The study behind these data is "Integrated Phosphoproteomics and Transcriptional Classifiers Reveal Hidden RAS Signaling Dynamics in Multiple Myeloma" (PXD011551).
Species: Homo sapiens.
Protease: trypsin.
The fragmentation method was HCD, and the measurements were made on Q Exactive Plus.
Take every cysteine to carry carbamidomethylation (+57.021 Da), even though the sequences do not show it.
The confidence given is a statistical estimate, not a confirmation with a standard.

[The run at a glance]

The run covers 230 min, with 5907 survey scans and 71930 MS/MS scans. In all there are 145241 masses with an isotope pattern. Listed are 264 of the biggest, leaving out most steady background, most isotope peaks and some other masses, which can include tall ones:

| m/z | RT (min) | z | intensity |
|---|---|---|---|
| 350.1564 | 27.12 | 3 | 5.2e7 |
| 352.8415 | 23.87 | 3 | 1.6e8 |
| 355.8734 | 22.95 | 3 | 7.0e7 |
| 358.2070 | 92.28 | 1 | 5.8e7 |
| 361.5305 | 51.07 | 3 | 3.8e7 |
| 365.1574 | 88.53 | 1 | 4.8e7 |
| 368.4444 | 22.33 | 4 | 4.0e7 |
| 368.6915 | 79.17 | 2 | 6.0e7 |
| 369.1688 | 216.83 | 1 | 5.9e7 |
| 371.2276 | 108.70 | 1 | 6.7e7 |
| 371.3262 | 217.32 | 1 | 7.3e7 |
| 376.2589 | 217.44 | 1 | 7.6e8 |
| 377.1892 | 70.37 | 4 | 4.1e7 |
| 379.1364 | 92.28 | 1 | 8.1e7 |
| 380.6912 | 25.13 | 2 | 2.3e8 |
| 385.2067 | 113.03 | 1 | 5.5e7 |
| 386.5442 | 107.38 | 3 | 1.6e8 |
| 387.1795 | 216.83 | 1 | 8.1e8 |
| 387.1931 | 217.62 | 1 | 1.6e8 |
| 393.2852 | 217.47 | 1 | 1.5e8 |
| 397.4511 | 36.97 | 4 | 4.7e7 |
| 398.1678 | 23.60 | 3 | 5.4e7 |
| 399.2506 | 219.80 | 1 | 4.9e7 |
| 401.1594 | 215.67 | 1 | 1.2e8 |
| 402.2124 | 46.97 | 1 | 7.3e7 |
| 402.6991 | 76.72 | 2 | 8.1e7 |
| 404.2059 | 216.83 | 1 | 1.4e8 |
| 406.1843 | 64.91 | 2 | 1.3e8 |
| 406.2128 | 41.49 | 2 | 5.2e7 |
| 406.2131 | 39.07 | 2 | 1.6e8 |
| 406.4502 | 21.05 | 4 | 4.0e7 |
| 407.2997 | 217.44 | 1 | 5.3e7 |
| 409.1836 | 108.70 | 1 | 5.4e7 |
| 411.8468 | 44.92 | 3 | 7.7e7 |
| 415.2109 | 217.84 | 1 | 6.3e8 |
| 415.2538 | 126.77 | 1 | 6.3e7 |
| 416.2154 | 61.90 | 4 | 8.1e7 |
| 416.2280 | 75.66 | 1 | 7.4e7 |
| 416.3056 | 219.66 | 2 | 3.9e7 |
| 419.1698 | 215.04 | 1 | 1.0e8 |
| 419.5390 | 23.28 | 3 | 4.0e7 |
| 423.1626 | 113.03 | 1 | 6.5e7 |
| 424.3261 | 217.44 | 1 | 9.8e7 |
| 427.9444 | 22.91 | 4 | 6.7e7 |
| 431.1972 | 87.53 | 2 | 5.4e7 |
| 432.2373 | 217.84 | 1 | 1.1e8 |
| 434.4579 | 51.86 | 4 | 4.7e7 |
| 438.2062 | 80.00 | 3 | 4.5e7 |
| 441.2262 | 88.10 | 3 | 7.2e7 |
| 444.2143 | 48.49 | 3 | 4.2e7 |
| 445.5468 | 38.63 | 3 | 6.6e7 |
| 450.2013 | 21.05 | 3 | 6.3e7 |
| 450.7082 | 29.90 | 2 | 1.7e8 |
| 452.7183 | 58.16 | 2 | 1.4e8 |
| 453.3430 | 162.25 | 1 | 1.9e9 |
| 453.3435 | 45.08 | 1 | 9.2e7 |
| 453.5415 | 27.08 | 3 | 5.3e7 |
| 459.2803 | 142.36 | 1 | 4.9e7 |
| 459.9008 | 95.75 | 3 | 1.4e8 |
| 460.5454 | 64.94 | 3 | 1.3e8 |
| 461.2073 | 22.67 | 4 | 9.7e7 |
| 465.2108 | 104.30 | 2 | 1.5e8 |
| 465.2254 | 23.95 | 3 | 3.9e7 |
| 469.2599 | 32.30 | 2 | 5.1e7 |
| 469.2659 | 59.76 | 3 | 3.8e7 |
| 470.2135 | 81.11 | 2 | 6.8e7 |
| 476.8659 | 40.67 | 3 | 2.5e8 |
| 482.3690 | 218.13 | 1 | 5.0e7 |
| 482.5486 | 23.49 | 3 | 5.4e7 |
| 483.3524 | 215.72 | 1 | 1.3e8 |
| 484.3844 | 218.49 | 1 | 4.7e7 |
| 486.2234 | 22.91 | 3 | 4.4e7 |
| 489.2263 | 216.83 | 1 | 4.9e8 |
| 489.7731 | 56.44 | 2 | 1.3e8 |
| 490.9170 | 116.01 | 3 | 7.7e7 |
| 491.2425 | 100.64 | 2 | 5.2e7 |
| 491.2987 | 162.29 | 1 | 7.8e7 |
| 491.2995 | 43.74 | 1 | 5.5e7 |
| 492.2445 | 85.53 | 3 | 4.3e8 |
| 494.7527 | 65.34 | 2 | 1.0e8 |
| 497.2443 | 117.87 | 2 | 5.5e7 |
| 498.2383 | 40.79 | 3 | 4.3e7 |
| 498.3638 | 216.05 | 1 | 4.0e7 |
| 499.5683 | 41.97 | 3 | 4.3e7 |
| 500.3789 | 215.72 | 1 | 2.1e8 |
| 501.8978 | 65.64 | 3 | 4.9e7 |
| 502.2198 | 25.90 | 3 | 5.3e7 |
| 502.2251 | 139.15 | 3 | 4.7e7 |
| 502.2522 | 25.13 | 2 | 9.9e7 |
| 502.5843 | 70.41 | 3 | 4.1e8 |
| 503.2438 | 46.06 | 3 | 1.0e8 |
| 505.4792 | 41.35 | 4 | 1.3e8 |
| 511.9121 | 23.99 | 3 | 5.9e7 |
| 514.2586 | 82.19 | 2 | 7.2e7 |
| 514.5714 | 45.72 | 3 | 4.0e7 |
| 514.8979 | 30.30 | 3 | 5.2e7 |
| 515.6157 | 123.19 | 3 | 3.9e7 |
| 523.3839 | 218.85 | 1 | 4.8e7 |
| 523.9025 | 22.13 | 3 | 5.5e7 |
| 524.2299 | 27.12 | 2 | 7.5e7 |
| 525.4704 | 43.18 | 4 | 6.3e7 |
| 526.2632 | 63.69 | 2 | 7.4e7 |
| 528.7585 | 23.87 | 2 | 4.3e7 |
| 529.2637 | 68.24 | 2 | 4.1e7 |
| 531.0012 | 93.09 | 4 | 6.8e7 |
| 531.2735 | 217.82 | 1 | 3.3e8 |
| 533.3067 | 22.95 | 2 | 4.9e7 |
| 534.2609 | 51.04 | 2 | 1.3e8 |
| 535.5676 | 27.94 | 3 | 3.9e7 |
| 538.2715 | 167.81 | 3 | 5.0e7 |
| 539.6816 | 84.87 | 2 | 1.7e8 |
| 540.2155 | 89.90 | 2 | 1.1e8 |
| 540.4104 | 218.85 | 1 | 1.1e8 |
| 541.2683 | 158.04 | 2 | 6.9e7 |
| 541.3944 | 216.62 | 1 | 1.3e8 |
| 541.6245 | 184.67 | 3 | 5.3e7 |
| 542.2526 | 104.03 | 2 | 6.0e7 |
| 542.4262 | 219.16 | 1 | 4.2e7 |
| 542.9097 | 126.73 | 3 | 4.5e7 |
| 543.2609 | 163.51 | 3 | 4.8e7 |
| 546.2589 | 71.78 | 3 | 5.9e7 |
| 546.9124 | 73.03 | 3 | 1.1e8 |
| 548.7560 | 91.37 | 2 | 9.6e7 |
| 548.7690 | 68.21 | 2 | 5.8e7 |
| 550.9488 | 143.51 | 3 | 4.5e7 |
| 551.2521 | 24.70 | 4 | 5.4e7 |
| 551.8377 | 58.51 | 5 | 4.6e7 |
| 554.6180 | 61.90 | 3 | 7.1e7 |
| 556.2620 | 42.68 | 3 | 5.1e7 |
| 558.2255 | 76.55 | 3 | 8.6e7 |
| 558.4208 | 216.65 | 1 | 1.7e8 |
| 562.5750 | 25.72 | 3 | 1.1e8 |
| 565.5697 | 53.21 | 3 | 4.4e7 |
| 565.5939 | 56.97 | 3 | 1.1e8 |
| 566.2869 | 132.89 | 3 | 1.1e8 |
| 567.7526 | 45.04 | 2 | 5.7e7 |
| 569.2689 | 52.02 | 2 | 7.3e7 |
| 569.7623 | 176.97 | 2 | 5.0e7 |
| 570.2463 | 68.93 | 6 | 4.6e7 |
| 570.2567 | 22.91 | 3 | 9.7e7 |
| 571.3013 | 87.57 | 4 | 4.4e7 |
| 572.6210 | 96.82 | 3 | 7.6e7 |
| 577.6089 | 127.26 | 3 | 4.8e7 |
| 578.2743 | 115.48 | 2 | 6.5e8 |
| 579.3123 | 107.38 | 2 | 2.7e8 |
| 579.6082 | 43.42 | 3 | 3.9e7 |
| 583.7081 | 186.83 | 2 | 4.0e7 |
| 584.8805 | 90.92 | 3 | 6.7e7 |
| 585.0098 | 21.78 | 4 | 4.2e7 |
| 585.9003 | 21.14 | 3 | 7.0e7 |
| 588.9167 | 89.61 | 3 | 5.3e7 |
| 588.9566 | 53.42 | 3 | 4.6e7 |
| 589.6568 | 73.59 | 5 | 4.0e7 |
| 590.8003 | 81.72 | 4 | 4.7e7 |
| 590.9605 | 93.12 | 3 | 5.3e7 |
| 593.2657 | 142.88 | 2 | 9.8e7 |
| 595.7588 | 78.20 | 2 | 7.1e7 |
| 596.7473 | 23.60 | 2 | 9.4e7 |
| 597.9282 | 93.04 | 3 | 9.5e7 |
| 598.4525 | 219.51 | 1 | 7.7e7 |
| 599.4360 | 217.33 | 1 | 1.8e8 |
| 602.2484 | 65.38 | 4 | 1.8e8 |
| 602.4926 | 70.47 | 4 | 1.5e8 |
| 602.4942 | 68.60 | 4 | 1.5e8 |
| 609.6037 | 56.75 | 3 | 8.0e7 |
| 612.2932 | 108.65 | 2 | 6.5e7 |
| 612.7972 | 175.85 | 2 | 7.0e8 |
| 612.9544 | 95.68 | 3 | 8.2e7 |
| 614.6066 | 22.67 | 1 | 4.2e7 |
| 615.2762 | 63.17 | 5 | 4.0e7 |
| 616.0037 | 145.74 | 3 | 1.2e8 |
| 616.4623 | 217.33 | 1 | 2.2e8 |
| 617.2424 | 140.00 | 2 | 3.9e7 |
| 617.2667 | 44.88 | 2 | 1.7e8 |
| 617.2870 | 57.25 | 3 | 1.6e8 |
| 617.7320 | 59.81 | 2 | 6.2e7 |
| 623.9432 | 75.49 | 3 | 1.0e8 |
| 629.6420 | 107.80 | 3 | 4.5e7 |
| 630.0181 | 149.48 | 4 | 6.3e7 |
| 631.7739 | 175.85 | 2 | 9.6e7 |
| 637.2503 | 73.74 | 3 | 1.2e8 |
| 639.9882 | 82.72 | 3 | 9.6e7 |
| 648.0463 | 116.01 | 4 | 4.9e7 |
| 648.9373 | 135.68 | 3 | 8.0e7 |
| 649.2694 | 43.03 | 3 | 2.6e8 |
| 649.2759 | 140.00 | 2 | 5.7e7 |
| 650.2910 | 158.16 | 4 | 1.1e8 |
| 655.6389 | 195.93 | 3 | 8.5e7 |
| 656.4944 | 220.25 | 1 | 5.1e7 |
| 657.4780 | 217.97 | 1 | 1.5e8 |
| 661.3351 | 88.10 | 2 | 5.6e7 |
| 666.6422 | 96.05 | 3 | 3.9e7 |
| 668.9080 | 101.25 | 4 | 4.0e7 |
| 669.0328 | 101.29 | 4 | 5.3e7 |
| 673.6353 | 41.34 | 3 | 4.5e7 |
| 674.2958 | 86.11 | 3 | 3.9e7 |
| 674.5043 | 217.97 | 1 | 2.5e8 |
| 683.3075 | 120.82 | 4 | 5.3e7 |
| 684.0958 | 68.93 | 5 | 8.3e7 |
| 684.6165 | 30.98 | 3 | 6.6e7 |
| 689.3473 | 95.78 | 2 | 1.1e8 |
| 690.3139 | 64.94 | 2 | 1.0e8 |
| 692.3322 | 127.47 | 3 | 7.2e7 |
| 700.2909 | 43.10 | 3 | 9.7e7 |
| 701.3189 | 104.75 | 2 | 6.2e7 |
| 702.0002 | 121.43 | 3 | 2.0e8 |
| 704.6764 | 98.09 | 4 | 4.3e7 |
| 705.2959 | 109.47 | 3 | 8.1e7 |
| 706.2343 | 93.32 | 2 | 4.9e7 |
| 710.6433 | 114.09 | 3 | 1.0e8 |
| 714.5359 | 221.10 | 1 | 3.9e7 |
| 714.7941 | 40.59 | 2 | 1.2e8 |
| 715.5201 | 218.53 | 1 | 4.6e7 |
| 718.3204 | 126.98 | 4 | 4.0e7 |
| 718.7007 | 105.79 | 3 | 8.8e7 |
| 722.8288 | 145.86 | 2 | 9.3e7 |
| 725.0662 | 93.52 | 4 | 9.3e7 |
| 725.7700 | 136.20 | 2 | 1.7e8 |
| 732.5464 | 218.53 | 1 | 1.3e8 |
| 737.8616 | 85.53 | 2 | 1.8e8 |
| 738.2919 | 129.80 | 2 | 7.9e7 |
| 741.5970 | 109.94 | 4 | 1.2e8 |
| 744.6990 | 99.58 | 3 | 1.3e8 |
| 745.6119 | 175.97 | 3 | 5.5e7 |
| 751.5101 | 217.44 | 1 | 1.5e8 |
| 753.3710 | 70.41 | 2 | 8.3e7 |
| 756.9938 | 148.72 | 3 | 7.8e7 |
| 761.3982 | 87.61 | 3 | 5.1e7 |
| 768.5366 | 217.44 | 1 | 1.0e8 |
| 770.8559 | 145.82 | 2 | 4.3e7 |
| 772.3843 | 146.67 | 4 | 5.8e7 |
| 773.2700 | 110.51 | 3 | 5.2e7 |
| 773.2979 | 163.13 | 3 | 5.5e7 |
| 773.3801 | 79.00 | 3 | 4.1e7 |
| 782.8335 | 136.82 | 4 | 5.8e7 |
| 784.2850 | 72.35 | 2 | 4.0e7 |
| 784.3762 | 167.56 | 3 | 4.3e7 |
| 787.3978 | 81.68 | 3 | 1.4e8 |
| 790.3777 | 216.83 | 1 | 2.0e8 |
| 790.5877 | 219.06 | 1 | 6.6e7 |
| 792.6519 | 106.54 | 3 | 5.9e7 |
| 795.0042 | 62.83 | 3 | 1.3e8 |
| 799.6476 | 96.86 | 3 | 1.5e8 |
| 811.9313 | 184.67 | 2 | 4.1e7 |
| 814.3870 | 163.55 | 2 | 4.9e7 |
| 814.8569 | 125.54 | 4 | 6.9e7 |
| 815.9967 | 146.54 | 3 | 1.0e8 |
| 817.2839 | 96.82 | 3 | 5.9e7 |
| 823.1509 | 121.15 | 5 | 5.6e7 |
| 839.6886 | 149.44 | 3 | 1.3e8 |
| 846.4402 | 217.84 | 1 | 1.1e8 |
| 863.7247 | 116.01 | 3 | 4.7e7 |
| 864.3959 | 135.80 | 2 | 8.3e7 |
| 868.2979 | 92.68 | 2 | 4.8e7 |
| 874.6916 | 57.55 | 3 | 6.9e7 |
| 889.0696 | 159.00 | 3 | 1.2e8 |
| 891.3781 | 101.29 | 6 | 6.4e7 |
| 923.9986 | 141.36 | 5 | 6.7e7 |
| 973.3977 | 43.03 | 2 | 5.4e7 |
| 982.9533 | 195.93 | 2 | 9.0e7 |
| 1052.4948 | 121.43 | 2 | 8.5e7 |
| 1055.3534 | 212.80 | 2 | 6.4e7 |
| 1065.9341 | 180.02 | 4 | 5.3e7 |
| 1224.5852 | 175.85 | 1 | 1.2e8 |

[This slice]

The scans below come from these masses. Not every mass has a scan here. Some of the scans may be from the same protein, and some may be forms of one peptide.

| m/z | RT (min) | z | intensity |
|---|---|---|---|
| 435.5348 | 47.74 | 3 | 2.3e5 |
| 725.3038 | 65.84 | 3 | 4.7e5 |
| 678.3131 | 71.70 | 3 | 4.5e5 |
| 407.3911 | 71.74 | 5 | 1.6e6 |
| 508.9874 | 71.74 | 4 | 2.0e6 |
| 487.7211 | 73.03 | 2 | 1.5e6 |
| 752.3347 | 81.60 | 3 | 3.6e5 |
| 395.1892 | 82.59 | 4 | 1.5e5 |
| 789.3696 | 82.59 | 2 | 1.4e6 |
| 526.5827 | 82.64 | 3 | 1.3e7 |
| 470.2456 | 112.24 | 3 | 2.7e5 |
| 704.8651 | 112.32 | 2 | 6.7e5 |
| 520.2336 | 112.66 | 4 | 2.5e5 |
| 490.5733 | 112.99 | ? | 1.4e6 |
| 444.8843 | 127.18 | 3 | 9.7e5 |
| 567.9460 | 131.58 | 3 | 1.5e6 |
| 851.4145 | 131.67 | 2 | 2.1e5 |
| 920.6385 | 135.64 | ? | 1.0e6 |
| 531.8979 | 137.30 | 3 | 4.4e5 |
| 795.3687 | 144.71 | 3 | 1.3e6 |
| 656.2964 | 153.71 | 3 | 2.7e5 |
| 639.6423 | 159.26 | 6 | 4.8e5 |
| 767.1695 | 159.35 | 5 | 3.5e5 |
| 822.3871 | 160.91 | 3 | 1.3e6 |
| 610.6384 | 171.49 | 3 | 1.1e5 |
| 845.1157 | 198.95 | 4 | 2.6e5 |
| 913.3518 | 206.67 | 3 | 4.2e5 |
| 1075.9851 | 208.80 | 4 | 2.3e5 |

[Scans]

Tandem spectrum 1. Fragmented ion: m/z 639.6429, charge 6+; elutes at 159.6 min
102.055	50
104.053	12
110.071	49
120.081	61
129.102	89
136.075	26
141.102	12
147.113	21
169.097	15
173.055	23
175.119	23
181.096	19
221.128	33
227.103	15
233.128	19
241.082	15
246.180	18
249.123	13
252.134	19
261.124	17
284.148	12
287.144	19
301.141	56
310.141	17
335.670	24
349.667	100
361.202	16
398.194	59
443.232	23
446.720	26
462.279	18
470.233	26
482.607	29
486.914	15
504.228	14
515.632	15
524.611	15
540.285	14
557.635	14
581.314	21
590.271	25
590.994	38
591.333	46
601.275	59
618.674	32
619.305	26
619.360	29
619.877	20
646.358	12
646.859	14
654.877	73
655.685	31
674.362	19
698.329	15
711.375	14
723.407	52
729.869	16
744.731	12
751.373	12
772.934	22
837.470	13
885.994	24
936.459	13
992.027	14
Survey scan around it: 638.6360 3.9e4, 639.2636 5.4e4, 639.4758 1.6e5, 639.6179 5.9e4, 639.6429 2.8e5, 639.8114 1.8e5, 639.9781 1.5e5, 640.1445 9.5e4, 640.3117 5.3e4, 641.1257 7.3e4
Peak annotations:
175.119	y1
462.279	y8++
619.360	y12++
654.877	y13++
723.407	y14++
482.607	y14+++
772.934	y15++
515.632	y15+++
837.470	y16++
885.994	y17++
590.994	y17+++
504.228	b4
601.275	b5
301.141	b5++
698.329	b6
349.667	b6++
398.194	b7++
446.720	b8++
646.358	y13-NH3++
992.027	y19-H3PO4++
619.305	b11-H3PO4++
141.102	int. PA-CO
169.097	int. PA
221.128	int. TF-CO
227.103	int. EP
233.128	int. PY-CO
249.123	int. TF
261.124	int. PY
470.233	int. SREP
102.055	E immonium
104.053	M immonium
110.071	H immonium
120.081	F immonium
136.075	Y immonium
591.333	y17+++ 13C
646.859	y13-NH3++ 13C
Top candidate: MSREPPPPYVT[+79.9663]PATFET[+79.9663]PEVHAGTGVVGNKPRPR at M+1
Assignment confidence: leaning
Not ruled out: MSREPPPPY[+79.9663]VTPATFET[+79.9663]PEVHAGTGVVGNKPRPR at M+1 (doubtful); MSREPPPPYVT[+79.9663]PAT[+79.9663]FETPEVHAGTGVVGNKPRPR at M+1 (doubtful)
The doubt is over which residue is modified.
Source protein: Splicing factor ESS-2 homolog (ESS2, Q96DF8), if the peptide is right

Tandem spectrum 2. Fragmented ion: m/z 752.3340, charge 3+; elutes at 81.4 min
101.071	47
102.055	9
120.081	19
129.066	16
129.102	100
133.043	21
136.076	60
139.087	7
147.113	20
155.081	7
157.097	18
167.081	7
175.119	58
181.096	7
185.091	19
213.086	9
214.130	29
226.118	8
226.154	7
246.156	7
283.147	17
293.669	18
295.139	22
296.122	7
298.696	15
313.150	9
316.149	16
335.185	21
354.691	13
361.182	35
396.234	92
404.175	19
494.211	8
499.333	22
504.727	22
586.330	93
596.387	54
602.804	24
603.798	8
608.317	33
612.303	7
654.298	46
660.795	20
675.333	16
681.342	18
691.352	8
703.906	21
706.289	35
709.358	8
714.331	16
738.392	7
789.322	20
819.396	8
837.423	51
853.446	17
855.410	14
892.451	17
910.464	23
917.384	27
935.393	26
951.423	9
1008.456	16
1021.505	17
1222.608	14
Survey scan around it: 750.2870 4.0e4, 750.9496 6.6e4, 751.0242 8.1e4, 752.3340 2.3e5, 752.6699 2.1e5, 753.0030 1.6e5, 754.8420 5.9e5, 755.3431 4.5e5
Peak annotations:
175.119	y1
361.182	y3
181.096	y3++
586.330	y5
293.669	y5++
951.423	y8
1008.456	y9
504.727	y9++
660.795	y12++
214.130	b2
494.211	b4
706.289	b6
404.175	b7++
935.393	b8
335.185	y6-H3PO4++
853.446	y8-H3PO4
910.464	y9-H3PO4
1222.608	y12-H3PO4
283.147	b3-H3PO4
396.234	b4-H3PO4
608.317	b6-H3PO4
709.358	b7-H3PO4
789.322	b7-H2O
837.423	b8-H3PO4
917.384	b8-H2O
1021.505	b10-H3PO4
603.798	b12-H3PO4++
155.081	int. GP
157.097	int. PS-CO
167.081	int. PS-H2O
185.091	int. PS
213.086	int. PD
226.118	int. QP
226.154	int. PK
295.139	int. QPS-H2O
313.150	int. QPS
101.071	Q immonium
102.055	E immonium
Top candidate: RGS[+79.9663]LPDTQPSQGPST[+79.9663]PKGER
Assignment confidence: fairly confident
Not ruled out: RGS[+79.9663]LPDTQPSQGPS[+79.9663]TPKGER (doubtful)
The doubt is over which residue is modified.
Source protein: Kinesin-like protein KIF18B (KIF18B, Q86Y91)

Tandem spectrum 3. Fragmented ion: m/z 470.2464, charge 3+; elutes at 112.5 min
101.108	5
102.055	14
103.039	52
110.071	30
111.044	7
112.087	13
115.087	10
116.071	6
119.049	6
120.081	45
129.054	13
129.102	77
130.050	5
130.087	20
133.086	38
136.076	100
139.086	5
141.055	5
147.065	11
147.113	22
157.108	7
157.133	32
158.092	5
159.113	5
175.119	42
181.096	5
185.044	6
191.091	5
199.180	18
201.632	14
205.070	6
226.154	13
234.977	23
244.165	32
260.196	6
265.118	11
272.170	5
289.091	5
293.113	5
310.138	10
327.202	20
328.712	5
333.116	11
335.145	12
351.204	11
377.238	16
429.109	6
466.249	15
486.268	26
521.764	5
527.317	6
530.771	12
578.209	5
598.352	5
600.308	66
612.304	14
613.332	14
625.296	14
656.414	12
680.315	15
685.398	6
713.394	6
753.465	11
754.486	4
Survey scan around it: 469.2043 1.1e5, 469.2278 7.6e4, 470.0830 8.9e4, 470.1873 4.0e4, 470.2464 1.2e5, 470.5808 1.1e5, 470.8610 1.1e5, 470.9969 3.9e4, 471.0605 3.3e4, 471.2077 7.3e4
Peak annotations:
147.113	y1
244.165	y2
625.296	y5
486.268	b4
600.308	b5
713.394	b6
129.102	y1-H2O
130.087	y1-NH3
226.154	y2-H2O
327.202	y3-H3PO4
527.317	y5-H3PO4
598.352	y6-H3PO4
120.081	b2-NH3++
685.398	a6
101.108	K immonium
102.055	E immonium
112.087	R-NH3 immonium
Top candidate: RVTENLASLT[+79.9663]PK
Assignment confidence: fairly confident
Not ruled out: RVTENLAS[+79.9663]LTPK (doubtful)
The doubt is over which residue is modified.
Source protein: Splicing factor ESS-2 homolog (ESS2, Q96DF8)

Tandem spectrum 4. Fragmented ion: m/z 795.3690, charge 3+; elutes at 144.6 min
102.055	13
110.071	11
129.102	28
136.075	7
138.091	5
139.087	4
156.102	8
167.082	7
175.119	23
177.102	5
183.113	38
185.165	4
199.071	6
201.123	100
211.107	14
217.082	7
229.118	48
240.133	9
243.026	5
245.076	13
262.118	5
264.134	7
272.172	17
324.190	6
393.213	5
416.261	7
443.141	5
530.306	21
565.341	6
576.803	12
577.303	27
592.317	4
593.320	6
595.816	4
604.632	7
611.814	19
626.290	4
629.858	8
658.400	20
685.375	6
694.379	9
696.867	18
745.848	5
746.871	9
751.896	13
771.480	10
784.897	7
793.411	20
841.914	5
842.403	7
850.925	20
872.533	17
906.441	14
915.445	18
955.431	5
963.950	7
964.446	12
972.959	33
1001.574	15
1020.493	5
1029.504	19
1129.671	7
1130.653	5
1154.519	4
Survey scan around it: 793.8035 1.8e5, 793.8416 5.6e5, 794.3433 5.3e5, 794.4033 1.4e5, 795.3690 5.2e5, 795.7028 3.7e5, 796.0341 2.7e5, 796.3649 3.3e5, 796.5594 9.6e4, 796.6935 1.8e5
Peak annotations:
175.119	y1
416.261	y3
530.306	y4
658.400	y5
771.480	y6
872.533	y7
1001.574	y8
1129.671	y9
565.341	y9++
629.858	y10++
694.379	y11++
751.896	y12++
842.403	y13++
964.446	y15++
229.118	b2
685.375	y11-H2O++
793.411	y13-H3PO4++
850.925	y14-H3PO4++
915.445	y15-H3PO4++
955.431	y15-H2O++
972.959	y16-H3PO4++
1029.504	y17-H3PO4++
211.107	b2-H2O
324.190	b3-H2O
102.055	a1
201.123	a2
217.082	int. DE-CO
245.076	int. DE
Top candidate: EVLDEDT[+79.9663]DEEKETLKNQLR
Assignment confidence: confident
Not ruled out: none
Source protein: Rab GTPase-activating protein 1 (RABGAP1, Q9Y3P9)

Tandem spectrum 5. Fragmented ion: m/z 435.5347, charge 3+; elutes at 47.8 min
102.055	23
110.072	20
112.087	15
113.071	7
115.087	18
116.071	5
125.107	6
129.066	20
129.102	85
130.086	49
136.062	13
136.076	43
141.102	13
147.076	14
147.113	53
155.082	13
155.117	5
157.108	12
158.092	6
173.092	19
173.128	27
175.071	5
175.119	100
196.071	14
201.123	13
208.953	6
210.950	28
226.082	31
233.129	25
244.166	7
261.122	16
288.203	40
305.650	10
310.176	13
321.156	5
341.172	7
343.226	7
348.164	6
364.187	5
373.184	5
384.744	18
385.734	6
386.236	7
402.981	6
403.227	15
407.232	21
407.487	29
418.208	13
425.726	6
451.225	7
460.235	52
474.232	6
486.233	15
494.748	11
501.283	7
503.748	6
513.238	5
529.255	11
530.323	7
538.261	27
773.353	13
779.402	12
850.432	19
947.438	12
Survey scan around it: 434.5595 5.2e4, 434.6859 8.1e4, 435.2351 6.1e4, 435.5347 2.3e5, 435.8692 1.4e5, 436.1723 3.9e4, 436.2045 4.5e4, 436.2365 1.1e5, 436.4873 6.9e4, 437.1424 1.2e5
Peak annotations:
147.113	y1
310.176	y2
407.232	y3
779.402	y6
425.726	y7++
201.123	b2
129.102	y1-H2O
130.086	y1-NH3
147.076	y2-NH3++
460.235	y8-H3PO4++
503.748	y9-H3PO4++
173.128	a2
373.184	int. SRE
102.055	E immonium
112.087	R-NH3 immonium
136.076	Y immonium
Top candidate: LSSS[+79.9663]ASREPYK
Assignment confidence: leaning
Not ruled out: LSS[+79.9663]SASREPYK (doubtful)
The doubt is over which residue is modified.
Source protein: YTH domain-containing protein 1 (YTHDC1, Q96MU7)

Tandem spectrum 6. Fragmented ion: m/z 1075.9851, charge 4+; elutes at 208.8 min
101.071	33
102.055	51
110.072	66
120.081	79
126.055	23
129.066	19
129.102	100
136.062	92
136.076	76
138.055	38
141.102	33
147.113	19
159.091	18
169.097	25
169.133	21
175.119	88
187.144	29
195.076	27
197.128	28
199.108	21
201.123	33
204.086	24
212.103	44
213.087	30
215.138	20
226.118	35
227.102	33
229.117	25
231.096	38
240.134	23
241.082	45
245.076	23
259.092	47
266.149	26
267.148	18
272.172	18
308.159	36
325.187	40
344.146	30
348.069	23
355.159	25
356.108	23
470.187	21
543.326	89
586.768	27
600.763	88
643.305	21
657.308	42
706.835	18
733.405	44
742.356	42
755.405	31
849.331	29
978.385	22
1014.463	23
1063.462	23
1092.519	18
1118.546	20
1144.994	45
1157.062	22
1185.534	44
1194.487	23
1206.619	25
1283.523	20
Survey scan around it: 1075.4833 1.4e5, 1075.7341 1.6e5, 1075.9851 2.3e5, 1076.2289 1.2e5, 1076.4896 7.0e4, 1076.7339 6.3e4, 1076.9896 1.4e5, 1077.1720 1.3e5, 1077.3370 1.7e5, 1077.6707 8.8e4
Peak annotations: none made
Top candidate: no confident match

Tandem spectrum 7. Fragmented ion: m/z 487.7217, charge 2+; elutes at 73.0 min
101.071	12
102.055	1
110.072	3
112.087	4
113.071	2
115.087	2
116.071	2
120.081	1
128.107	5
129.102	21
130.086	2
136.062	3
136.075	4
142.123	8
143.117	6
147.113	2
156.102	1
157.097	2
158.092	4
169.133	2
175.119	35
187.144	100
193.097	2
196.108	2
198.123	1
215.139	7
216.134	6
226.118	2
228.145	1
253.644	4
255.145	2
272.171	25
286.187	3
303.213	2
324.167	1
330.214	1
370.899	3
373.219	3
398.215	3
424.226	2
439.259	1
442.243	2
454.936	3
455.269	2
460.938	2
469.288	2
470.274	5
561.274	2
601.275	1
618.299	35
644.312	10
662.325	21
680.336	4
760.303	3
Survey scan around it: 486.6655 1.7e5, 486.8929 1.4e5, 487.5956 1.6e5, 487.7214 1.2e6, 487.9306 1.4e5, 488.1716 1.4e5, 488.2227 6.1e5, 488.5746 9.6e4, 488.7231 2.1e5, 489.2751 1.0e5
Peak annotations:
175.119	y1
272.171	y2
760.303	y6
215.139	b2
158.092	y1-NH3
255.145	y2-NH3
442.243	y4-H3PO4
662.325	y6-H3PO4
187.144	a2
112.087	R-NH3 immonium
136.075	Y immonium
Top candidate: TIGYTS[+79.9663]PR
Assignment confidence: leaning
Not ruled out: TIGYT[+79.9663]SPR (doubtful)
The doubt is over which residue is modified.
Source protein: Inactive histone-lysine N-methyltransferase 2E (KMT2E, Q8IZD2)

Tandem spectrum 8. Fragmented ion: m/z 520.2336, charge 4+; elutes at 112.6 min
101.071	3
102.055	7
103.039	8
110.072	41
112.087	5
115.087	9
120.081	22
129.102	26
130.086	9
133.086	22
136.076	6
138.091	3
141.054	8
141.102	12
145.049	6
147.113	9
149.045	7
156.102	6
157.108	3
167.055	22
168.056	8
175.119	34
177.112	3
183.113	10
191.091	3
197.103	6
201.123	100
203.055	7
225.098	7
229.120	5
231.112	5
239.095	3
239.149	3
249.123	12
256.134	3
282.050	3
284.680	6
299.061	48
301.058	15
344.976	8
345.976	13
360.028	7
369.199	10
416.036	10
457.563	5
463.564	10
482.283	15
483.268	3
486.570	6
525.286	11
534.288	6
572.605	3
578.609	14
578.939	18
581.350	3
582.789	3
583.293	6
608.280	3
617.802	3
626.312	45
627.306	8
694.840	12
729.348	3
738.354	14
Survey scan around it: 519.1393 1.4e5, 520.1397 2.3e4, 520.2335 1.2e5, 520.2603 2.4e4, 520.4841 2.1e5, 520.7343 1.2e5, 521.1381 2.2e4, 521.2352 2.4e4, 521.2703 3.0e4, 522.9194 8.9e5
Peak annotations:
175.119	y1
369.199	y3
482.283	y4
581.350	y5
534.288	y9++
229.120	b2
157.108	y1-H2O
525.286	y9-H2O++
583.293	y10-NH3++
626.312	y11-H3PO4++
694.840	y12-H3PO4++
738.354	y13-H3PO4++
201.123	a2
197.103	int. SH-CO
225.098	int. SH
101.071	Q immonium
102.055	E immonium
110.072	H immonium
112.087	R-NH3 immonium
120.081	F immonium
Top candidate: DLEFSHS[+79.9663]DSRDQVIGHR
Assignment confidence: tentative
Not ruled out: DLEFSHSDS[+79.9663]RDQVIGHR (tentative)
The doubt is over which residue is modified.
Source protein: SURP and G-patch domain-containing protein 2 (SUGP2, Q8IX01)

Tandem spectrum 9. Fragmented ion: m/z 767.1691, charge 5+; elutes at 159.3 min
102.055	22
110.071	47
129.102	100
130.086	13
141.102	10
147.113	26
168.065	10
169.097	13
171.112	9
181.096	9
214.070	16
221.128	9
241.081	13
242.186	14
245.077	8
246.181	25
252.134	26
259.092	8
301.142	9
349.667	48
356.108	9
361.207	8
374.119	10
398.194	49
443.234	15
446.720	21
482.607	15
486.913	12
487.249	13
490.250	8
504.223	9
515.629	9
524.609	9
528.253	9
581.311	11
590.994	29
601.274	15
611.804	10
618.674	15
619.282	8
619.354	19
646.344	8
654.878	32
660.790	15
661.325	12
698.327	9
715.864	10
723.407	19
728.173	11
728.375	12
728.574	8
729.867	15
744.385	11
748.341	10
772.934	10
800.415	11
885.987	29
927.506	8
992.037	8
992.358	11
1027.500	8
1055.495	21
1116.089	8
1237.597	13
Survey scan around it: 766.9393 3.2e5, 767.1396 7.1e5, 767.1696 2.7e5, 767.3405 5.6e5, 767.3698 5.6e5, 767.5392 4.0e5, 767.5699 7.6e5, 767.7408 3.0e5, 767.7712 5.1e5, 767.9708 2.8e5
Peak annotations:
619.354	y12++
654.878	y13++
723.407	y14++
482.607	y14+++
772.934	y15++
515.629	y15+++
885.987	y17++
590.994	y17+++
504.223	b4
601.274	b5
301.142	b5++
698.327	b6
349.667	b6++
398.194	b7++
446.720	b8++
1055.495	b9
528.253	b9++
927.506	y18-H3PO4++
992.037	y19-H3PO4++
1116.089	y21-H3PO4++
1237.597	b11-H3PO4
1027.500	a9
141.102	int. PA-CO
169.097	int. PA
102.055	E immonium
110.071	H immonium
Top candidate: MSREPPPPYVT[+79.9663]PATFET[+79.9663]PEVHAGTGVVGNKPRPR
Assignment confidence: fairly confident
Not ruled out: none
Source protein: Splicing factor ESS-2 homolog (ESS2, Q96DF8)

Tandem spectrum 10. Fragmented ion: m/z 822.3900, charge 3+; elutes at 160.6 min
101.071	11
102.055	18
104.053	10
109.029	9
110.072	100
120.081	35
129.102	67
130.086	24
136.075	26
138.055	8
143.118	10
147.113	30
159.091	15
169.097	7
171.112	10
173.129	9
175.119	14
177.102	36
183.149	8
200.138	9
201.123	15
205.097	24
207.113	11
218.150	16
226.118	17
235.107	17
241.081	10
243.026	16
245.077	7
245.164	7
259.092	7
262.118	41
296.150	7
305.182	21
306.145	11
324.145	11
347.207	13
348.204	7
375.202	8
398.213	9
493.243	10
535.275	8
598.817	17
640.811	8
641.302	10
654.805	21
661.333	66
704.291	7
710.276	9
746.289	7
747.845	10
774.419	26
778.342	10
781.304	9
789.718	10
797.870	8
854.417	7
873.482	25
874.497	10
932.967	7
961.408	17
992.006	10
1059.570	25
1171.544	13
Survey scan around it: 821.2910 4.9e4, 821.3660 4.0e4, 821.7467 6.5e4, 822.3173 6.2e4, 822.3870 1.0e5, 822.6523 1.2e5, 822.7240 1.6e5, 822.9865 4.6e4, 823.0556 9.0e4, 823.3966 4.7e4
Peak annotations:
147.113	y1
218.150	y2
305.182	y3
493.243	y5
661.333	y7
774.419	y8
873.482	y9
1059.570	y10
598.817	y11++
201.123	b2
778.342	b7
129.102	y1-H2O
130.086	y1-NH3
200.138	y2-H2O
961.408	b10-H3PO4
1171.544	b12-H3PO4
654.805	b13-H3PO4++
747.845	b14-H3PO4++
173.129	a2
789.718	p-H3PO4+++
169.097	int. PA
226.118	int. PAG
296.150	int. HW-CO
324.145	int. HW
348.204	int. PIH
102.055	E immonium
104.053	M immonium
110.072	H immonium
159.091	W immonium
Top candidate: LSSESHHGGS[+79.9663]PIHWVLPAGMSAK
Assignment confidence: leaning
Not ruled out: LSSES[+79.9663]HHGGSPIHWVLPAGMSAK (doubtful); LSS[+79.9663]ESHHGGSPIHWVLPAGMSAK (doubtful)
The doubt is over which residue is modified.
Source protein: YTH domain-containing protein 1 (YTHDC1, Q96MU7)

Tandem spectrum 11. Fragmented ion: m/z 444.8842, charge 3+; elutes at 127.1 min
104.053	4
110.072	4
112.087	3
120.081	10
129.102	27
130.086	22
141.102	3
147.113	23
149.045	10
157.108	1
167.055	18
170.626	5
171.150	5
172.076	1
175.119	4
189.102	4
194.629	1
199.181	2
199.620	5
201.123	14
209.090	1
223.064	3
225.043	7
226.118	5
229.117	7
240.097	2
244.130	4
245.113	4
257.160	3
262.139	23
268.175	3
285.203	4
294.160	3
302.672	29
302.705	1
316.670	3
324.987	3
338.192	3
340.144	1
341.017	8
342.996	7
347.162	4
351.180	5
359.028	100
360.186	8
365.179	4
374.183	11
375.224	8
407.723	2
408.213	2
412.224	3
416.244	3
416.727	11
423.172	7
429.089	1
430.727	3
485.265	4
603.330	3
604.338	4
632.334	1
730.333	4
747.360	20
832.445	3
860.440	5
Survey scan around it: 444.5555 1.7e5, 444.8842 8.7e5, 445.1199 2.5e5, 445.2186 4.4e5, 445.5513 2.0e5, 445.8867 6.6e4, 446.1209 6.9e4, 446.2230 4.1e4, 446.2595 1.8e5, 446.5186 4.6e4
Peak annotations:
147.113	y1
262.139	y2
375.224	y3
603.330	y5
285.203	b2
416.244	b3
423.172	b6++
129.102	y1-H2O
130.086	y1-NH3
244.130	y2-H2O
245.113	y2-NH3
268.175	b2-NH3
199.620	b3-H2O++
485.265	b4-H3PO4
632.334	b5-H3PO4
316.670	b5-H3PO4++
747.360	b6-H3PO4
374.183	b6-H3PO4++
860.440	b7-H3PO4
430.727	b7-H3PO4++
412.224	p-H3PO4+++
104.053	M immonium
112.087	R-NH3 immonium
120.081	F immonium
Top candidate: RKMS[+79.9663]FDIIDK
Assignment confidence: confident
Not ruled out: none
Source protein: SURP and G-patch domain-containing protein 2 (SUGP2, Q8IX01)

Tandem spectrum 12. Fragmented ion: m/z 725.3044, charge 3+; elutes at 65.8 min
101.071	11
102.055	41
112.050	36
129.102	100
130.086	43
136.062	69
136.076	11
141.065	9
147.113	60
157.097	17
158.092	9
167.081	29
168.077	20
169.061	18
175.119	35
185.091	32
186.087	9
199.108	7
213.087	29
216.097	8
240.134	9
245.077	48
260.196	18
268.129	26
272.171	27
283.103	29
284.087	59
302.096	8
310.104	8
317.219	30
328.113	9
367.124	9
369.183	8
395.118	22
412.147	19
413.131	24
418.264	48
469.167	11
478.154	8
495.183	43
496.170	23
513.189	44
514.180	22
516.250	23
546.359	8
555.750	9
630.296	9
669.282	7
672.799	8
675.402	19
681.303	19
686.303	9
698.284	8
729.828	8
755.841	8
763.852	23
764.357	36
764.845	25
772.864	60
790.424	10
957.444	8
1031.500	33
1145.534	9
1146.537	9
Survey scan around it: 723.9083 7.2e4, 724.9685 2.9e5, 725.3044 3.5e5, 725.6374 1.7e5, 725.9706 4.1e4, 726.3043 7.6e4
Peak annotations:
147.113	y1
260.196	y2
317.219	y3
418.264	y4
546.359	y5
675.402	y6
790.424	y7
186.087	b2
129.102	y1-H2O
130.086	y1-NH3
1031.500	y10-H3PO4
516.250	y10-H3PO4++
1145.534	y11-H3PO4
630.296	y12-H3PO4++
772.864	y15-H3PO4++
168.077	b2-H2O
169.061	b2-NH3
283.103	b3-H2O
284.087	b3-NH3
412.147	b4-H2O
413.131	b4-NH3
513.189	b5-H2O
514.180	b5-NH3
101.071	a1
158.092	a2
157.097	int. PS-CO
167.081	int. PS-H2O
185.091	int. PS
199.108	int. TP
216.097	int. TN
245.077	int. DE
302.096	int. GDE
102.055	E immonium
1146.537	y11-H3PO4 13C
Top candidate: QGDETPSTNNGS[+79.9663]DDEKTGLK at M+1
Assignment confidence: confident
Not ruled out: none
Source protein: Rab GTPase-activating protein 1 (RABGAP1, Q9Y3P9)

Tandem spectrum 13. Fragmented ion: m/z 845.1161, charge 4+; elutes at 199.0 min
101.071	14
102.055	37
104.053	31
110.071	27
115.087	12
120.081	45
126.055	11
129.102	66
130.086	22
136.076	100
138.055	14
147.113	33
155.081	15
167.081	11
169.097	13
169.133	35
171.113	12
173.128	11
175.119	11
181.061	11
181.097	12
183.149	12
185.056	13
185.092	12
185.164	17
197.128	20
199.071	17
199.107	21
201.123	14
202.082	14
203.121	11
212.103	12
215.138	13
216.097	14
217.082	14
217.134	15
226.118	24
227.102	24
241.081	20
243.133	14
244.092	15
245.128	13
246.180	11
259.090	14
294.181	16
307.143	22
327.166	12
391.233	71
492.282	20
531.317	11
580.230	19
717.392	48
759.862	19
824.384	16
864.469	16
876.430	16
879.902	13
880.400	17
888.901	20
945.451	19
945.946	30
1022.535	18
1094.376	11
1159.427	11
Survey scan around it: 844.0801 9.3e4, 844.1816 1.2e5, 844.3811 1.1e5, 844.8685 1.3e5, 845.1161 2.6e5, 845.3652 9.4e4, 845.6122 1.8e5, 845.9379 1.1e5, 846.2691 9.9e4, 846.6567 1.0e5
Peak annotations:
147.113	y1
294.181	y2
391.233	y3
492.282	y4
717.392	y6
864.469	y7
1022.535	y9
759.862	y14++
824.384	y15++
888.901	y16++
945.451	y17++
202.082	b2
1094.376	b9
129.102	y1-H2O
130.086	y1-NH3
879.902	y16-H2O++
880.400	y16-NH3++
185.056	b2-NH3
171.113	int. TP-CO
181.097	int. TP-H2O
197.128	int. TL-H2O
199.071	int. SE-H2O
199.107	int. TP
215.138	int. TL
217.082	int. SE
217.134	int. FP-CO
226.118	int. PQ
241.081	int. EE-H2O
243.133	int. IE
244.092	int. EGG
245.128	int. FP
259.090	int. EE
327.166	int. PQT
101.071	Q immonium
102.055	E immonium
104.053	M immonium
110.071	H immonium
120.081	F immonium
136.076	Y immonium
945.946	y17++ 13C
Top candidate: SNS[+79.9663]TLS[+79.9663]KSEYMVIEEGGMNHSAFPQTPFK at M+1
Assignment confidence: doubtful
Not ruled out: SNS[+79.9663]TLSKS[+79.9663]EYMVIEEGGMNHSAFPQTPFK at M+1 (doubtful); SNST[+79.9663]LS[+79.9663]KSEYMVIEEGGMNHSAFPQTPFK at M+1 (doubtful); SNS[+79.9663]T[+79.9663]LSKSEYMVIEEGGMNHSAFPQTPFK at M+1 (doubtful)
The doubt is over which residue is modified.
Source protein: Potassium voltage-gated channel subfamily A member 3 (KCNA3, P22001), if the peptide is right

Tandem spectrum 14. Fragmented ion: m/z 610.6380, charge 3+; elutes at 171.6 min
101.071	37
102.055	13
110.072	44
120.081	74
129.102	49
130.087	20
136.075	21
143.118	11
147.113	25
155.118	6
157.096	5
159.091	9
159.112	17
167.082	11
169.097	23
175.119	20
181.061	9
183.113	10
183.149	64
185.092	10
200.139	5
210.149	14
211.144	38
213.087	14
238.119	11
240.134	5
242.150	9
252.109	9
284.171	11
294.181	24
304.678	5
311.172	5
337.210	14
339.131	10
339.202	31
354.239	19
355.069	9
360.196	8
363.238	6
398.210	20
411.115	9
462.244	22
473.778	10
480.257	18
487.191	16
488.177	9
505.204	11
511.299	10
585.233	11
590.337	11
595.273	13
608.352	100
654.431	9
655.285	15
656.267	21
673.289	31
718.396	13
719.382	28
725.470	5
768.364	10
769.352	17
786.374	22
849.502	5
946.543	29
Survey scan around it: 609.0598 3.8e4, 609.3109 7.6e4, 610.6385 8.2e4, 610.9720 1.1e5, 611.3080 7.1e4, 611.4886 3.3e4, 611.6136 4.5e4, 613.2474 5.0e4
Peak annotations:
147.113	y1
284.171	y2
398.210	y4
511.299	y5
608.352	y6
304.678	y6++
849.502	y8
946.543	y9
473.778	y9++
129.102	y1-H2O
130.087	y1-NH3
719.382	y7-NH3
360.196	y7-NH3++
505.204	b5-H3PO4
673.289	b7-H3PO4
786.374	b8-H3PO4
101.071	a1
252.109	int. GGH
339.202	int. PLQ
462.244	int. PLGGH
110.072	H immonium
136.075	Y immonium
Top candidate: QGSYS[+79.9663]PALPLQPLGGHK
Assignment confidence: leaning
Not ruled out: QGS[+79.9663]YSPALPLQPLGGHK (doubtful)
The doubt is over which residue is modified.
Source protein: Uncharacterized protein C15orf39 (C15orf39, Q6ZRI6)

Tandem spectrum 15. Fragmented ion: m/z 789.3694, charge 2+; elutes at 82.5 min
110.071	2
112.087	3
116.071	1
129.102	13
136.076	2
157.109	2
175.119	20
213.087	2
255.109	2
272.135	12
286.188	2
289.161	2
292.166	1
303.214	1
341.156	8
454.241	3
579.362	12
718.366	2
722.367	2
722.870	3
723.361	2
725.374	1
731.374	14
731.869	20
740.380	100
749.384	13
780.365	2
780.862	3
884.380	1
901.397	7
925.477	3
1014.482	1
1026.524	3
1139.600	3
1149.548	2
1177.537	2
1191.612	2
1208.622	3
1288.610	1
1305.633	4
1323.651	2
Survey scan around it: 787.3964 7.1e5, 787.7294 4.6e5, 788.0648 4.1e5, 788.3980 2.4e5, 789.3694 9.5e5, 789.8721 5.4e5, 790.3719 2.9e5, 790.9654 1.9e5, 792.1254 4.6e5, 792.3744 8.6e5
Peak annotations:
175.119	y1
303.214	y2
579.362	y4
925.477	y8
1026.524	y9
1139.600	y10
272.135	b2
157.109	y1-H2O
286.188	y2-NH3
1208.622	y11-H3PO4
1323.651	y12-H3PO4
255.109	b2-NH3
341.156	b3-H3PO4
454.241	b4-H3PO4
901.397	b9-H3PO4
1014.482	b10-H3PO4
1305.633	b12-H3PO4
740.380	p-H3PO4++
780.365	p-H2O++
780.862	p-NH3++
292.166	int. YK
112.087	R-NH3 immonium
136.076	Y immonium
Top candidate: RDS[+79.9663]LTGSSDLYKR
Assignment confidence: confident
Not ruled out: none
Source protein: Pumilio homolog 1 (PUM1, Q14671)

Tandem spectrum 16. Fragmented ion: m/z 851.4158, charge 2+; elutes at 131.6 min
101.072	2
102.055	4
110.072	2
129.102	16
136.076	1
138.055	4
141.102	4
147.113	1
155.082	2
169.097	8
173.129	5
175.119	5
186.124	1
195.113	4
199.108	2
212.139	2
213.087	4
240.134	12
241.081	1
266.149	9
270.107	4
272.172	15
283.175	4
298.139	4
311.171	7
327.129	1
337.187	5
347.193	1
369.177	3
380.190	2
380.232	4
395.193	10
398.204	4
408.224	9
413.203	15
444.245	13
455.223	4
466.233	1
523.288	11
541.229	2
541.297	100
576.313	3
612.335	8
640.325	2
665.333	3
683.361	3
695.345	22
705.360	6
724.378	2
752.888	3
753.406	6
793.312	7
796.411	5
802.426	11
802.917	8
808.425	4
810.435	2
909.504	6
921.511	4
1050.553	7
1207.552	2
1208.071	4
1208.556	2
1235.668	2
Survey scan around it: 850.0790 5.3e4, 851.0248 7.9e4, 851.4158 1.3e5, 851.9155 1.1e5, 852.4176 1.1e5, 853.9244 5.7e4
Peak annotations:
175.119	y1
272.172	y2
369.177	b4
909.504	b9
695.345	y6-H3PO4
808.425	y7-H3PO4
921.511	y8-H3PO4
1050.553	y9-H3PO4
1235.668	y11-H3PO4
724.378	y13-H3PO4++
752.888	y14-H3PO4++
129.102	a2
802.426	p-H3PO4++
270.107	int. GPD
327.129	int. GPDG
398.204	int. PDGK
640.325	int. PDGKEL
101.072	Q immonium
102.055	E immonium
Top candidate: VGPDGKELIPQES[+79.9663]PR
Assignment confidence: confident
Not ruled out: none
Source protein: Splicing factor ESS-2 homolog (ESS2, Q96DF8)

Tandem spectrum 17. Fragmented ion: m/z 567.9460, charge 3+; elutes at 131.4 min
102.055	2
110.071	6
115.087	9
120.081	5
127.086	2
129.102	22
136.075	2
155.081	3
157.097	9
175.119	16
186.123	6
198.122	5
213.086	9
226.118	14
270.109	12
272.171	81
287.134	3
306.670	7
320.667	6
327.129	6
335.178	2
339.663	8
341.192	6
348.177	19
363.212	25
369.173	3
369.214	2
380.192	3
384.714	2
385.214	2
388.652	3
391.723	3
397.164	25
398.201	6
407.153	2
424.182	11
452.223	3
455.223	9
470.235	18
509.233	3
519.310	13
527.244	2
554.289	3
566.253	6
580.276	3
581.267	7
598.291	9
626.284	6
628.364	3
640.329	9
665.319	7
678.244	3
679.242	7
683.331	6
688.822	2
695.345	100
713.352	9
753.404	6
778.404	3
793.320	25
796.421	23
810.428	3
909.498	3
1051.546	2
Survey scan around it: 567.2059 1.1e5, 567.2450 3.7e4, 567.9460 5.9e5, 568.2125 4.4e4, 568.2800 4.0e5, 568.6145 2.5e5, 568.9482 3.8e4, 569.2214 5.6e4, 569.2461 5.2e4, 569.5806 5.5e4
Same neutral mass as scan 16, in a different charge state and at about the same time. The peaks in common include scan 16's b4, b9, y1 and y2.
Peak annotations:
175.119	y1
272.171	y2
793.320	y6
397.164	y6++
157.097	b2
369.173	b4
554.289	b6
683.331	b7
796.421	b8
909.498	b9
341.192	y3-H3PO4
470.235	y4-H3PO4
598.291	y5-H3PO4
679.242	y5-NH3
695.345	y6-H3PO4
348.177	y6-H3PO4++
388.652	y6-NH3++
566.253	y9-NH3++
665.319	b7-H2O
778.404	b8-H2O
129.102	a2
127.086	int. GP-CO
155.081	int. GP
186.123	int. GK
198.122	int. PQ-CO
213.086	int. PD
226.118	int. PQ
270.109	int. GPD
327.129	int. GPDG
398.201	int. PDGK
527.244	int. PDGKE
640.329	int. PDGKEL
102.055	E immonium
Top candidate: VGPDGKELIPQES[+79.9663]PR
Assignment confidence: confident
Not ruled out: none
Source protein: Splicing factor ESS-2 homolog (ESS2, Q96DF8)

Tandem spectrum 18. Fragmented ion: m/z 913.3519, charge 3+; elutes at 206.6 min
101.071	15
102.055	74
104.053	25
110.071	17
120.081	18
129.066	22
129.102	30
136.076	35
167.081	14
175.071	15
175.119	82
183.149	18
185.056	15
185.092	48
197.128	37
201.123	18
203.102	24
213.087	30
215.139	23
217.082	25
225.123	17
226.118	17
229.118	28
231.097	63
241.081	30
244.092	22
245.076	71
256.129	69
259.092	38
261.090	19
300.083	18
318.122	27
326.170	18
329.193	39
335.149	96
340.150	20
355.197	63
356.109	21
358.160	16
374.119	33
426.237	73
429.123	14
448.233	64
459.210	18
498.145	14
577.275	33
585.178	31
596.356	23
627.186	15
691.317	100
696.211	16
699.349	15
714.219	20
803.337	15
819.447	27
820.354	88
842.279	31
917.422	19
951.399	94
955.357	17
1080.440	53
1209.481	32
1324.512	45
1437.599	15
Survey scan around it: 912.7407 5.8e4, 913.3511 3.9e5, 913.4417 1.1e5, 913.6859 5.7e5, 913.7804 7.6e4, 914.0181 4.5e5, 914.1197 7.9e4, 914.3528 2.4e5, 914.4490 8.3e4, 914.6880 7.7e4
Peak annotations:
175.119	y1
335.149	y2
448.233	y3
577.275	y4
691.317	y5
820.354	y6
951.399	y7
1080.440	y8
1209.481	y9
1324.512	y10
1437.599	y11
175.071	b2
318.122	y2-NH3
803.337	y6-NH3
244.092	b3-H3PO4
340.150	int. ELD-H2O
356.109	int. DEE-H2O
358.160	int. ELD
374.119	int. DEE
459.210	int. TELD
101.071	Q immonium
102.055	E immonium
104.053	M immonium
Top candidate: SSS[+79.9663]DDEEQLTELDEEMENEICR
Assignment confidence: tentative
Not ruled out: SSSDDEEQLT[+79.9663]ELDEEMENEICR (doubtful); SS[+79.9663]SDDEEQLTELDEEMENEICR (doubtful)
The doubt is over which residue is modified.
Source protein: Protein SAAL1 (SAAL1, Q96ER3)

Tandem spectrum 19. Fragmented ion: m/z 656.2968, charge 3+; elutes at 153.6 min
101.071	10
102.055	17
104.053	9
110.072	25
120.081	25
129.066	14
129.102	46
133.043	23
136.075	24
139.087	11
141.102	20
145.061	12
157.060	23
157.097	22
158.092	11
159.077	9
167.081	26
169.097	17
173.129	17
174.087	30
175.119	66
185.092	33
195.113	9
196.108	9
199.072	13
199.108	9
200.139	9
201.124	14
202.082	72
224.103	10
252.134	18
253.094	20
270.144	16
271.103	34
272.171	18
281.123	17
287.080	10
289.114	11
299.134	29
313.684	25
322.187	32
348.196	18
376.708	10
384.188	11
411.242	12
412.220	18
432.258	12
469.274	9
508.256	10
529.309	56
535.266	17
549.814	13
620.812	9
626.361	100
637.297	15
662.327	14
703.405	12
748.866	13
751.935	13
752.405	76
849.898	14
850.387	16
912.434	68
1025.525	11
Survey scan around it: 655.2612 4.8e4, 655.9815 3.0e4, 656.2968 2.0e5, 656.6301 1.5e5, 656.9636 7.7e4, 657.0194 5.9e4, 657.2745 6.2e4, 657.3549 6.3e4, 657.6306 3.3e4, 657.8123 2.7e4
Peak annotations:
175.119	y1
432.258	y4
529.309	y5
626.361	y6
313.684	y6++
850.387	y8
202.082	b2
289.114	b3
158.092	y1-NH3
348.196	y7-H3PO4++
752.405	y8-H3PO4
376.708	y8-H3PO4++
912.434	y9-H3PO4
1025.525	y10-H3PO4
662.327	y13-H3PO4++
271.103	b3-H2O
384.188	b4-H2O
174.087	a2
145.061	int. GS
157.097	int. SP-CO
167.081	int. SP-H2O
173.129	int. SL-CO
185.092	int. SP
195.113	int. PP
201.124	int. SL
252.134	int. PPG
281.123	int. PSN-H2O
299.134	int. PSN
412.220	int. PSNL
133.043	C(cam) immonium
Top candidate: NSSLGSPSNLCGS[+79.9663]PPGSIR
Assignment confidence: confident
Not ruled out: none
Source protein: RING finger protein unkempt homolog (UNK, Q9C0B0)

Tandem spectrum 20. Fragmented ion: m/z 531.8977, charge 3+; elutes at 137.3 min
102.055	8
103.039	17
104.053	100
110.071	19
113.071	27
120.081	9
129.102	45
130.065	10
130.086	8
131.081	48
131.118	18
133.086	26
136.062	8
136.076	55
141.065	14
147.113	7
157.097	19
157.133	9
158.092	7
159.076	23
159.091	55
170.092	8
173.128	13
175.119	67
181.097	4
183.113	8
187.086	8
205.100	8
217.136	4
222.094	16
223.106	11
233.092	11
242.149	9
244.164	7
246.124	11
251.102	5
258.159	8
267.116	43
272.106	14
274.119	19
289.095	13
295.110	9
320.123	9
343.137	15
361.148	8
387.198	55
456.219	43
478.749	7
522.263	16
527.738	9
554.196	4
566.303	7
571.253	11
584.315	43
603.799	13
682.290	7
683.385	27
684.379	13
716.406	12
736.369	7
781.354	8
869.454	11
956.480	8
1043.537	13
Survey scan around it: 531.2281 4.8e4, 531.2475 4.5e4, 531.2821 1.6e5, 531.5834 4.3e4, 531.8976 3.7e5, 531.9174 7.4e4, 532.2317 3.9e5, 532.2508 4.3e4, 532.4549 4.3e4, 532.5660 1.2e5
Peak annotations:
175.119	y1
387.198	y3
554.196	y4
682.290	y5
781.354	y6
527.738	y8++
571.253	y9++
159.076	b2
158.092	y1-NH3
456.219	y4-H3PO4
584.315	y5-H3PO4
683.385	y6-H3PO4
869.454	y7-H3PO4
478.749	y8-H3PO4++
522.263	y9-H3PO4++
603.799	y10-H3PO4++
141.065	b2-H2O
272.106	b3-H2O
131.081	a2
223.106	int. YS-CO
233.092	int. YS-H2O
246.124	int. SW-CO
251.102	int. YS
267.116	int. MY-CO
274.119	int. SW
295.110	int. MY
343.137	int. SSW-H2O
361.148	int. SSW
104.053	M immonium
136.076	Y immonium
159.091	W immonium
Top candidate: GTMYSSWVKS[+79.9663]PDR
Assignment confidence: confident
Not ruled out: none
Source protein: Inactive histone-lysine N-methyltransferase 2E (KMT2E, Q8IZD2)

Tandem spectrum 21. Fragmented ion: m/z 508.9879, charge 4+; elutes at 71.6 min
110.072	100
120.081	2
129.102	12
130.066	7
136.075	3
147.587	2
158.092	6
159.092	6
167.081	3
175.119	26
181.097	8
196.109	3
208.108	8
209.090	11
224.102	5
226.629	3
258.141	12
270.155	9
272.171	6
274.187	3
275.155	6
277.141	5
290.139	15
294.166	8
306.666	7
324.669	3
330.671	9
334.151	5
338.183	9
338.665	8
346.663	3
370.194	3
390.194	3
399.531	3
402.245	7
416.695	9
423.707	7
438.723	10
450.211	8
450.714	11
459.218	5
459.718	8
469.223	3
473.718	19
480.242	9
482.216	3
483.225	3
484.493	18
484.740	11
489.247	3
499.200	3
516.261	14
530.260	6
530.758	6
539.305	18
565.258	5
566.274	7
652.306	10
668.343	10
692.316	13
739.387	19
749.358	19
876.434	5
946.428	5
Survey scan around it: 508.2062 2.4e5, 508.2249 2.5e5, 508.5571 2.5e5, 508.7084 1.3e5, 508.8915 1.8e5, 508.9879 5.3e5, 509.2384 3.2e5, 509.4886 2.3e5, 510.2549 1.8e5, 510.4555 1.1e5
Peak annotations:
175.119	y1
274.187	y2
402.245	y3
539.305	y4
270.155	y4++
668.343	y5
739.387	y6
370.194	y6++
876.434	y7
438.723	y7++
294.166	b2
147.587	b2++
480.242	b3
158.092	y1-NH3
277.141	b2-NH3
330.671	b5-H3PO4++
416.695	b7-H3PO4++
946.428	b8-H3PO4
473.718	b8-H3PO4++
530.260	b9-H3PO4++
484.493	p-H3PO4++++
110.072	H immonium
159.092	W immonium
484.740	p-H3PO4++++ 13C
530.758	b9-H3PO4++ 13C
Top candidate: HRWPT[+79.9663]GDNIHAEHQVR
Assignment confidence: confident
Not ruled out: none
Source protein: Pumilio homolog 1 (PUM1, Q14671)

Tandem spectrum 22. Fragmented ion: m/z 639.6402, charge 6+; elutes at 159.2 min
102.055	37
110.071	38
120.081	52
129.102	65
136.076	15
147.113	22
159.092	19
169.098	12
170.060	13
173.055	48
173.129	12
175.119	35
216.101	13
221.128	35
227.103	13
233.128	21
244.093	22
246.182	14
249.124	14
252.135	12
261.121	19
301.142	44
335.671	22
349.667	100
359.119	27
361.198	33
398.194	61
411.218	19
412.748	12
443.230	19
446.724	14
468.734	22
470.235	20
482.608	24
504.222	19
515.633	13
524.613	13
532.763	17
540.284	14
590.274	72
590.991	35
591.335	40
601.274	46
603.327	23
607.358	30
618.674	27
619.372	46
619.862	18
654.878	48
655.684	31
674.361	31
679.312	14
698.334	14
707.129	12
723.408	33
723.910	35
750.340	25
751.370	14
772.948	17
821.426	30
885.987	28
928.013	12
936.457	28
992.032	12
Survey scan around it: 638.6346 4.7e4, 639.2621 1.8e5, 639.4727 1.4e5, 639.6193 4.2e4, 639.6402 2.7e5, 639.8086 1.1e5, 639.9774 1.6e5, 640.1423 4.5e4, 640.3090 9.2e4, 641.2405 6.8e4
Peak annotations:
175.119	y1
412.748	y7++
654.878	y13++
723.408	y14++
482.608	y14+++
772.948	y15++
515.633	y15+++
885.987	y17++
590.991	y17+++
504.222	b4
601.274	b5
301.142	b5++
698.334	b6
349.667	b6++
398.194	b7++
446.724	b8++
992.032	y19-H3PO4++
470.235	int. SREP
102.055	E immonium
110.071	H immonium
120.081	F immonium
136.076	Y immonium
723.910	y14++ 13C
Top candidate: MSREPPPPYVT[+79.9663]PATFET[+79.9663]PEVHAGTGVVGNKPRPR at M+1
Assignment confidence: tentative
Not ruled out: MSREPPPPY[+79.9663]VTPATFET[+79.9663]PEVHAGTGVVGNKPRPR at M+1 (doubtful); MSREPPPPY[+79.9663]VT[+79.9663]PATFETPEVHAGTGVVGNKPRPR at M+1 (doubtful); MSREPPPPYVTPAT[+79.9663]FET[+79.9663]PEVHAGTGVVGNKPRPR at M+1 (doubtful)
The doubt is over which residue is modified.
Source protein: Splicing factor ESS-2 homolog (ESS2, Q96DF8)

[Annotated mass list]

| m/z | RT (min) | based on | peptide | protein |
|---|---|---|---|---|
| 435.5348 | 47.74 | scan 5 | LSSS[+79.9663]ASREPYK (site uncertain) | YTHDC1 |
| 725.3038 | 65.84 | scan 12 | QGDETPSTNNGS[+79.9663]DDEKTGLK at M+1 | RABGAP1 |
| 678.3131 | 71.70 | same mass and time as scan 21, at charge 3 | HRWPT[+79.9663]GDNIHAEHQVR | PUM1 |
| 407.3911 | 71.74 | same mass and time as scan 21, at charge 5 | HRWPT[+79.9663]GDNIHAEHQVR | PUM1 |
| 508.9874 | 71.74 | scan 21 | HRWPT[+79.9663]GDNIHAEHQVR | PUM1 |
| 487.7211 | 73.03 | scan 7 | TIGYTS[+79.9663]PR (site uncertain) | KMT2E |
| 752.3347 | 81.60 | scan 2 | RGS[+79.9663]LPDTQPSQGPST[+79.9663]PKGER (site uncertain) | KIF18B |
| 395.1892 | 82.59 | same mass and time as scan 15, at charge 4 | RDS[+79.9663]LTGSSDLYKR | PUM1 |
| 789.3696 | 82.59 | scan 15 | RDS[+79.9663]LTGSSDLYKR | PUM1 |
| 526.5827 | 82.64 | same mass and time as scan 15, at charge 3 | RDS[+79.9663]LTGSSDLYKR | PUM1 |
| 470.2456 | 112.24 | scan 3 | RVTENLASLT[+79.9663]PK (site uncertain) | ESS2 |
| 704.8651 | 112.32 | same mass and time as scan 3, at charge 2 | RVTENLASLT[+79.9663]PK (site uncertain) | ESS2 |
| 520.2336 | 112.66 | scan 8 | DLEFSHS[+79.9663]DSRDQVIGHR (site uncertain) | SUGP2 |
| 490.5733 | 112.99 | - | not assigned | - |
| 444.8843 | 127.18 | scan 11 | RKMS[+79.9663]FDIIDK | SUGP2 |
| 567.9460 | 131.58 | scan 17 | VGPDGKELIPQES[+79.9663]PR | ESS2 |
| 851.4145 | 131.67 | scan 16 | VGPDGKELIPQES[+79.9663]PR | ESS2 |
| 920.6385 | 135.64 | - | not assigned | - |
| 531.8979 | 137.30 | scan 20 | GTMYSSWVKS[+79.9663]PDR | KMT2E |
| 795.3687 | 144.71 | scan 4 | EVLDEDT[+79.9663]DEEKETLKNQLR | RABGAP1 |
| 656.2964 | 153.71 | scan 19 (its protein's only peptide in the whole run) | NSSLGSPSNLCGS[+79.9663]PPGSIR | UNK (rests on one peptide) |
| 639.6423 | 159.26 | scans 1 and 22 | MSREPPPPYVT[+79.9663]PATFET[+79.9663]PEVHAGTGVVGNKPRPR at M+1 (uncertain) | ESS2, if the peptide is right |
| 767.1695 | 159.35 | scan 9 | MSREPPPPYVT[+79.9663]PATFET[+79.9663]PEVHAGTGVVGNKPRPR | ESS2 |
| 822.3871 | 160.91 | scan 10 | LSSESHHGGS[+79.9663]PIHWVLPAGMSAK (site uncertain) | YTHDC1 |
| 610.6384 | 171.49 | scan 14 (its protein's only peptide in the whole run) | QGSYS[+79.9663]PALPLQPLGGHK (site uncertain) | C15orf39 (rests on one peptide) |
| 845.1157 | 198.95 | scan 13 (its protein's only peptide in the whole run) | SNS[+79.9663]TLS[+79.9663]KSEYMVIEEGGMNHSAFPQTPFK at M+1 (only a guess) | KCNA3, if the peptide is right (rests on one peptide) |
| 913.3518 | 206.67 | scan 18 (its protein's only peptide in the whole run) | SSS[+79.9663]DDEEQLTELDEEMENEICR (site uncertain) | SAAL1 (rests on one peptide) |
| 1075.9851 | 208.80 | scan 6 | not assigned | - |

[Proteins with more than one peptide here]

- Scans 3, 9, 16, 17 and 22: 3 peptides of Splicing factor ESS-2 homolog (ESS2, Q96DF8). These scans cover residues 94-127, 280-294 and 377-388 of its 476 residues. Scan 1 may belong here too.
- Scans 4 and 12: 2 peptides of Rab GTPase-activating protein 1 (RABGAP1, Q9Y3P9). These scans cover residues 31-50 and 990-1008 of its 1069 residues.
- Scans 5 and 10: 2 peptides of YTH domain-containing protein 1 (YTHDC1, Q96MU7). These scans cover residues 117-127 and 415-437 of its 727 residues.
- Scans 7 and 20: 2 peptides of Inactive histone-lysine N-methyltransferase 2E (KMT2E, Q8IZD2). These scans cover residues 997-1004 and 1061-1073 of its 1858 residues.
- Scans 8 and 11: 2 peptides of SURP and G-patch domain-containing protein 2 (SUGP2, Q8IX01). These scans cover residues 110-126 and 312-321 of its 1082 residues.
- Scans 15 and 21: 2 peptides of Pumilio homolog 1 (PUM1, Q14671). These scans cover residues 108-123 and 707-719 of its 1186 residues.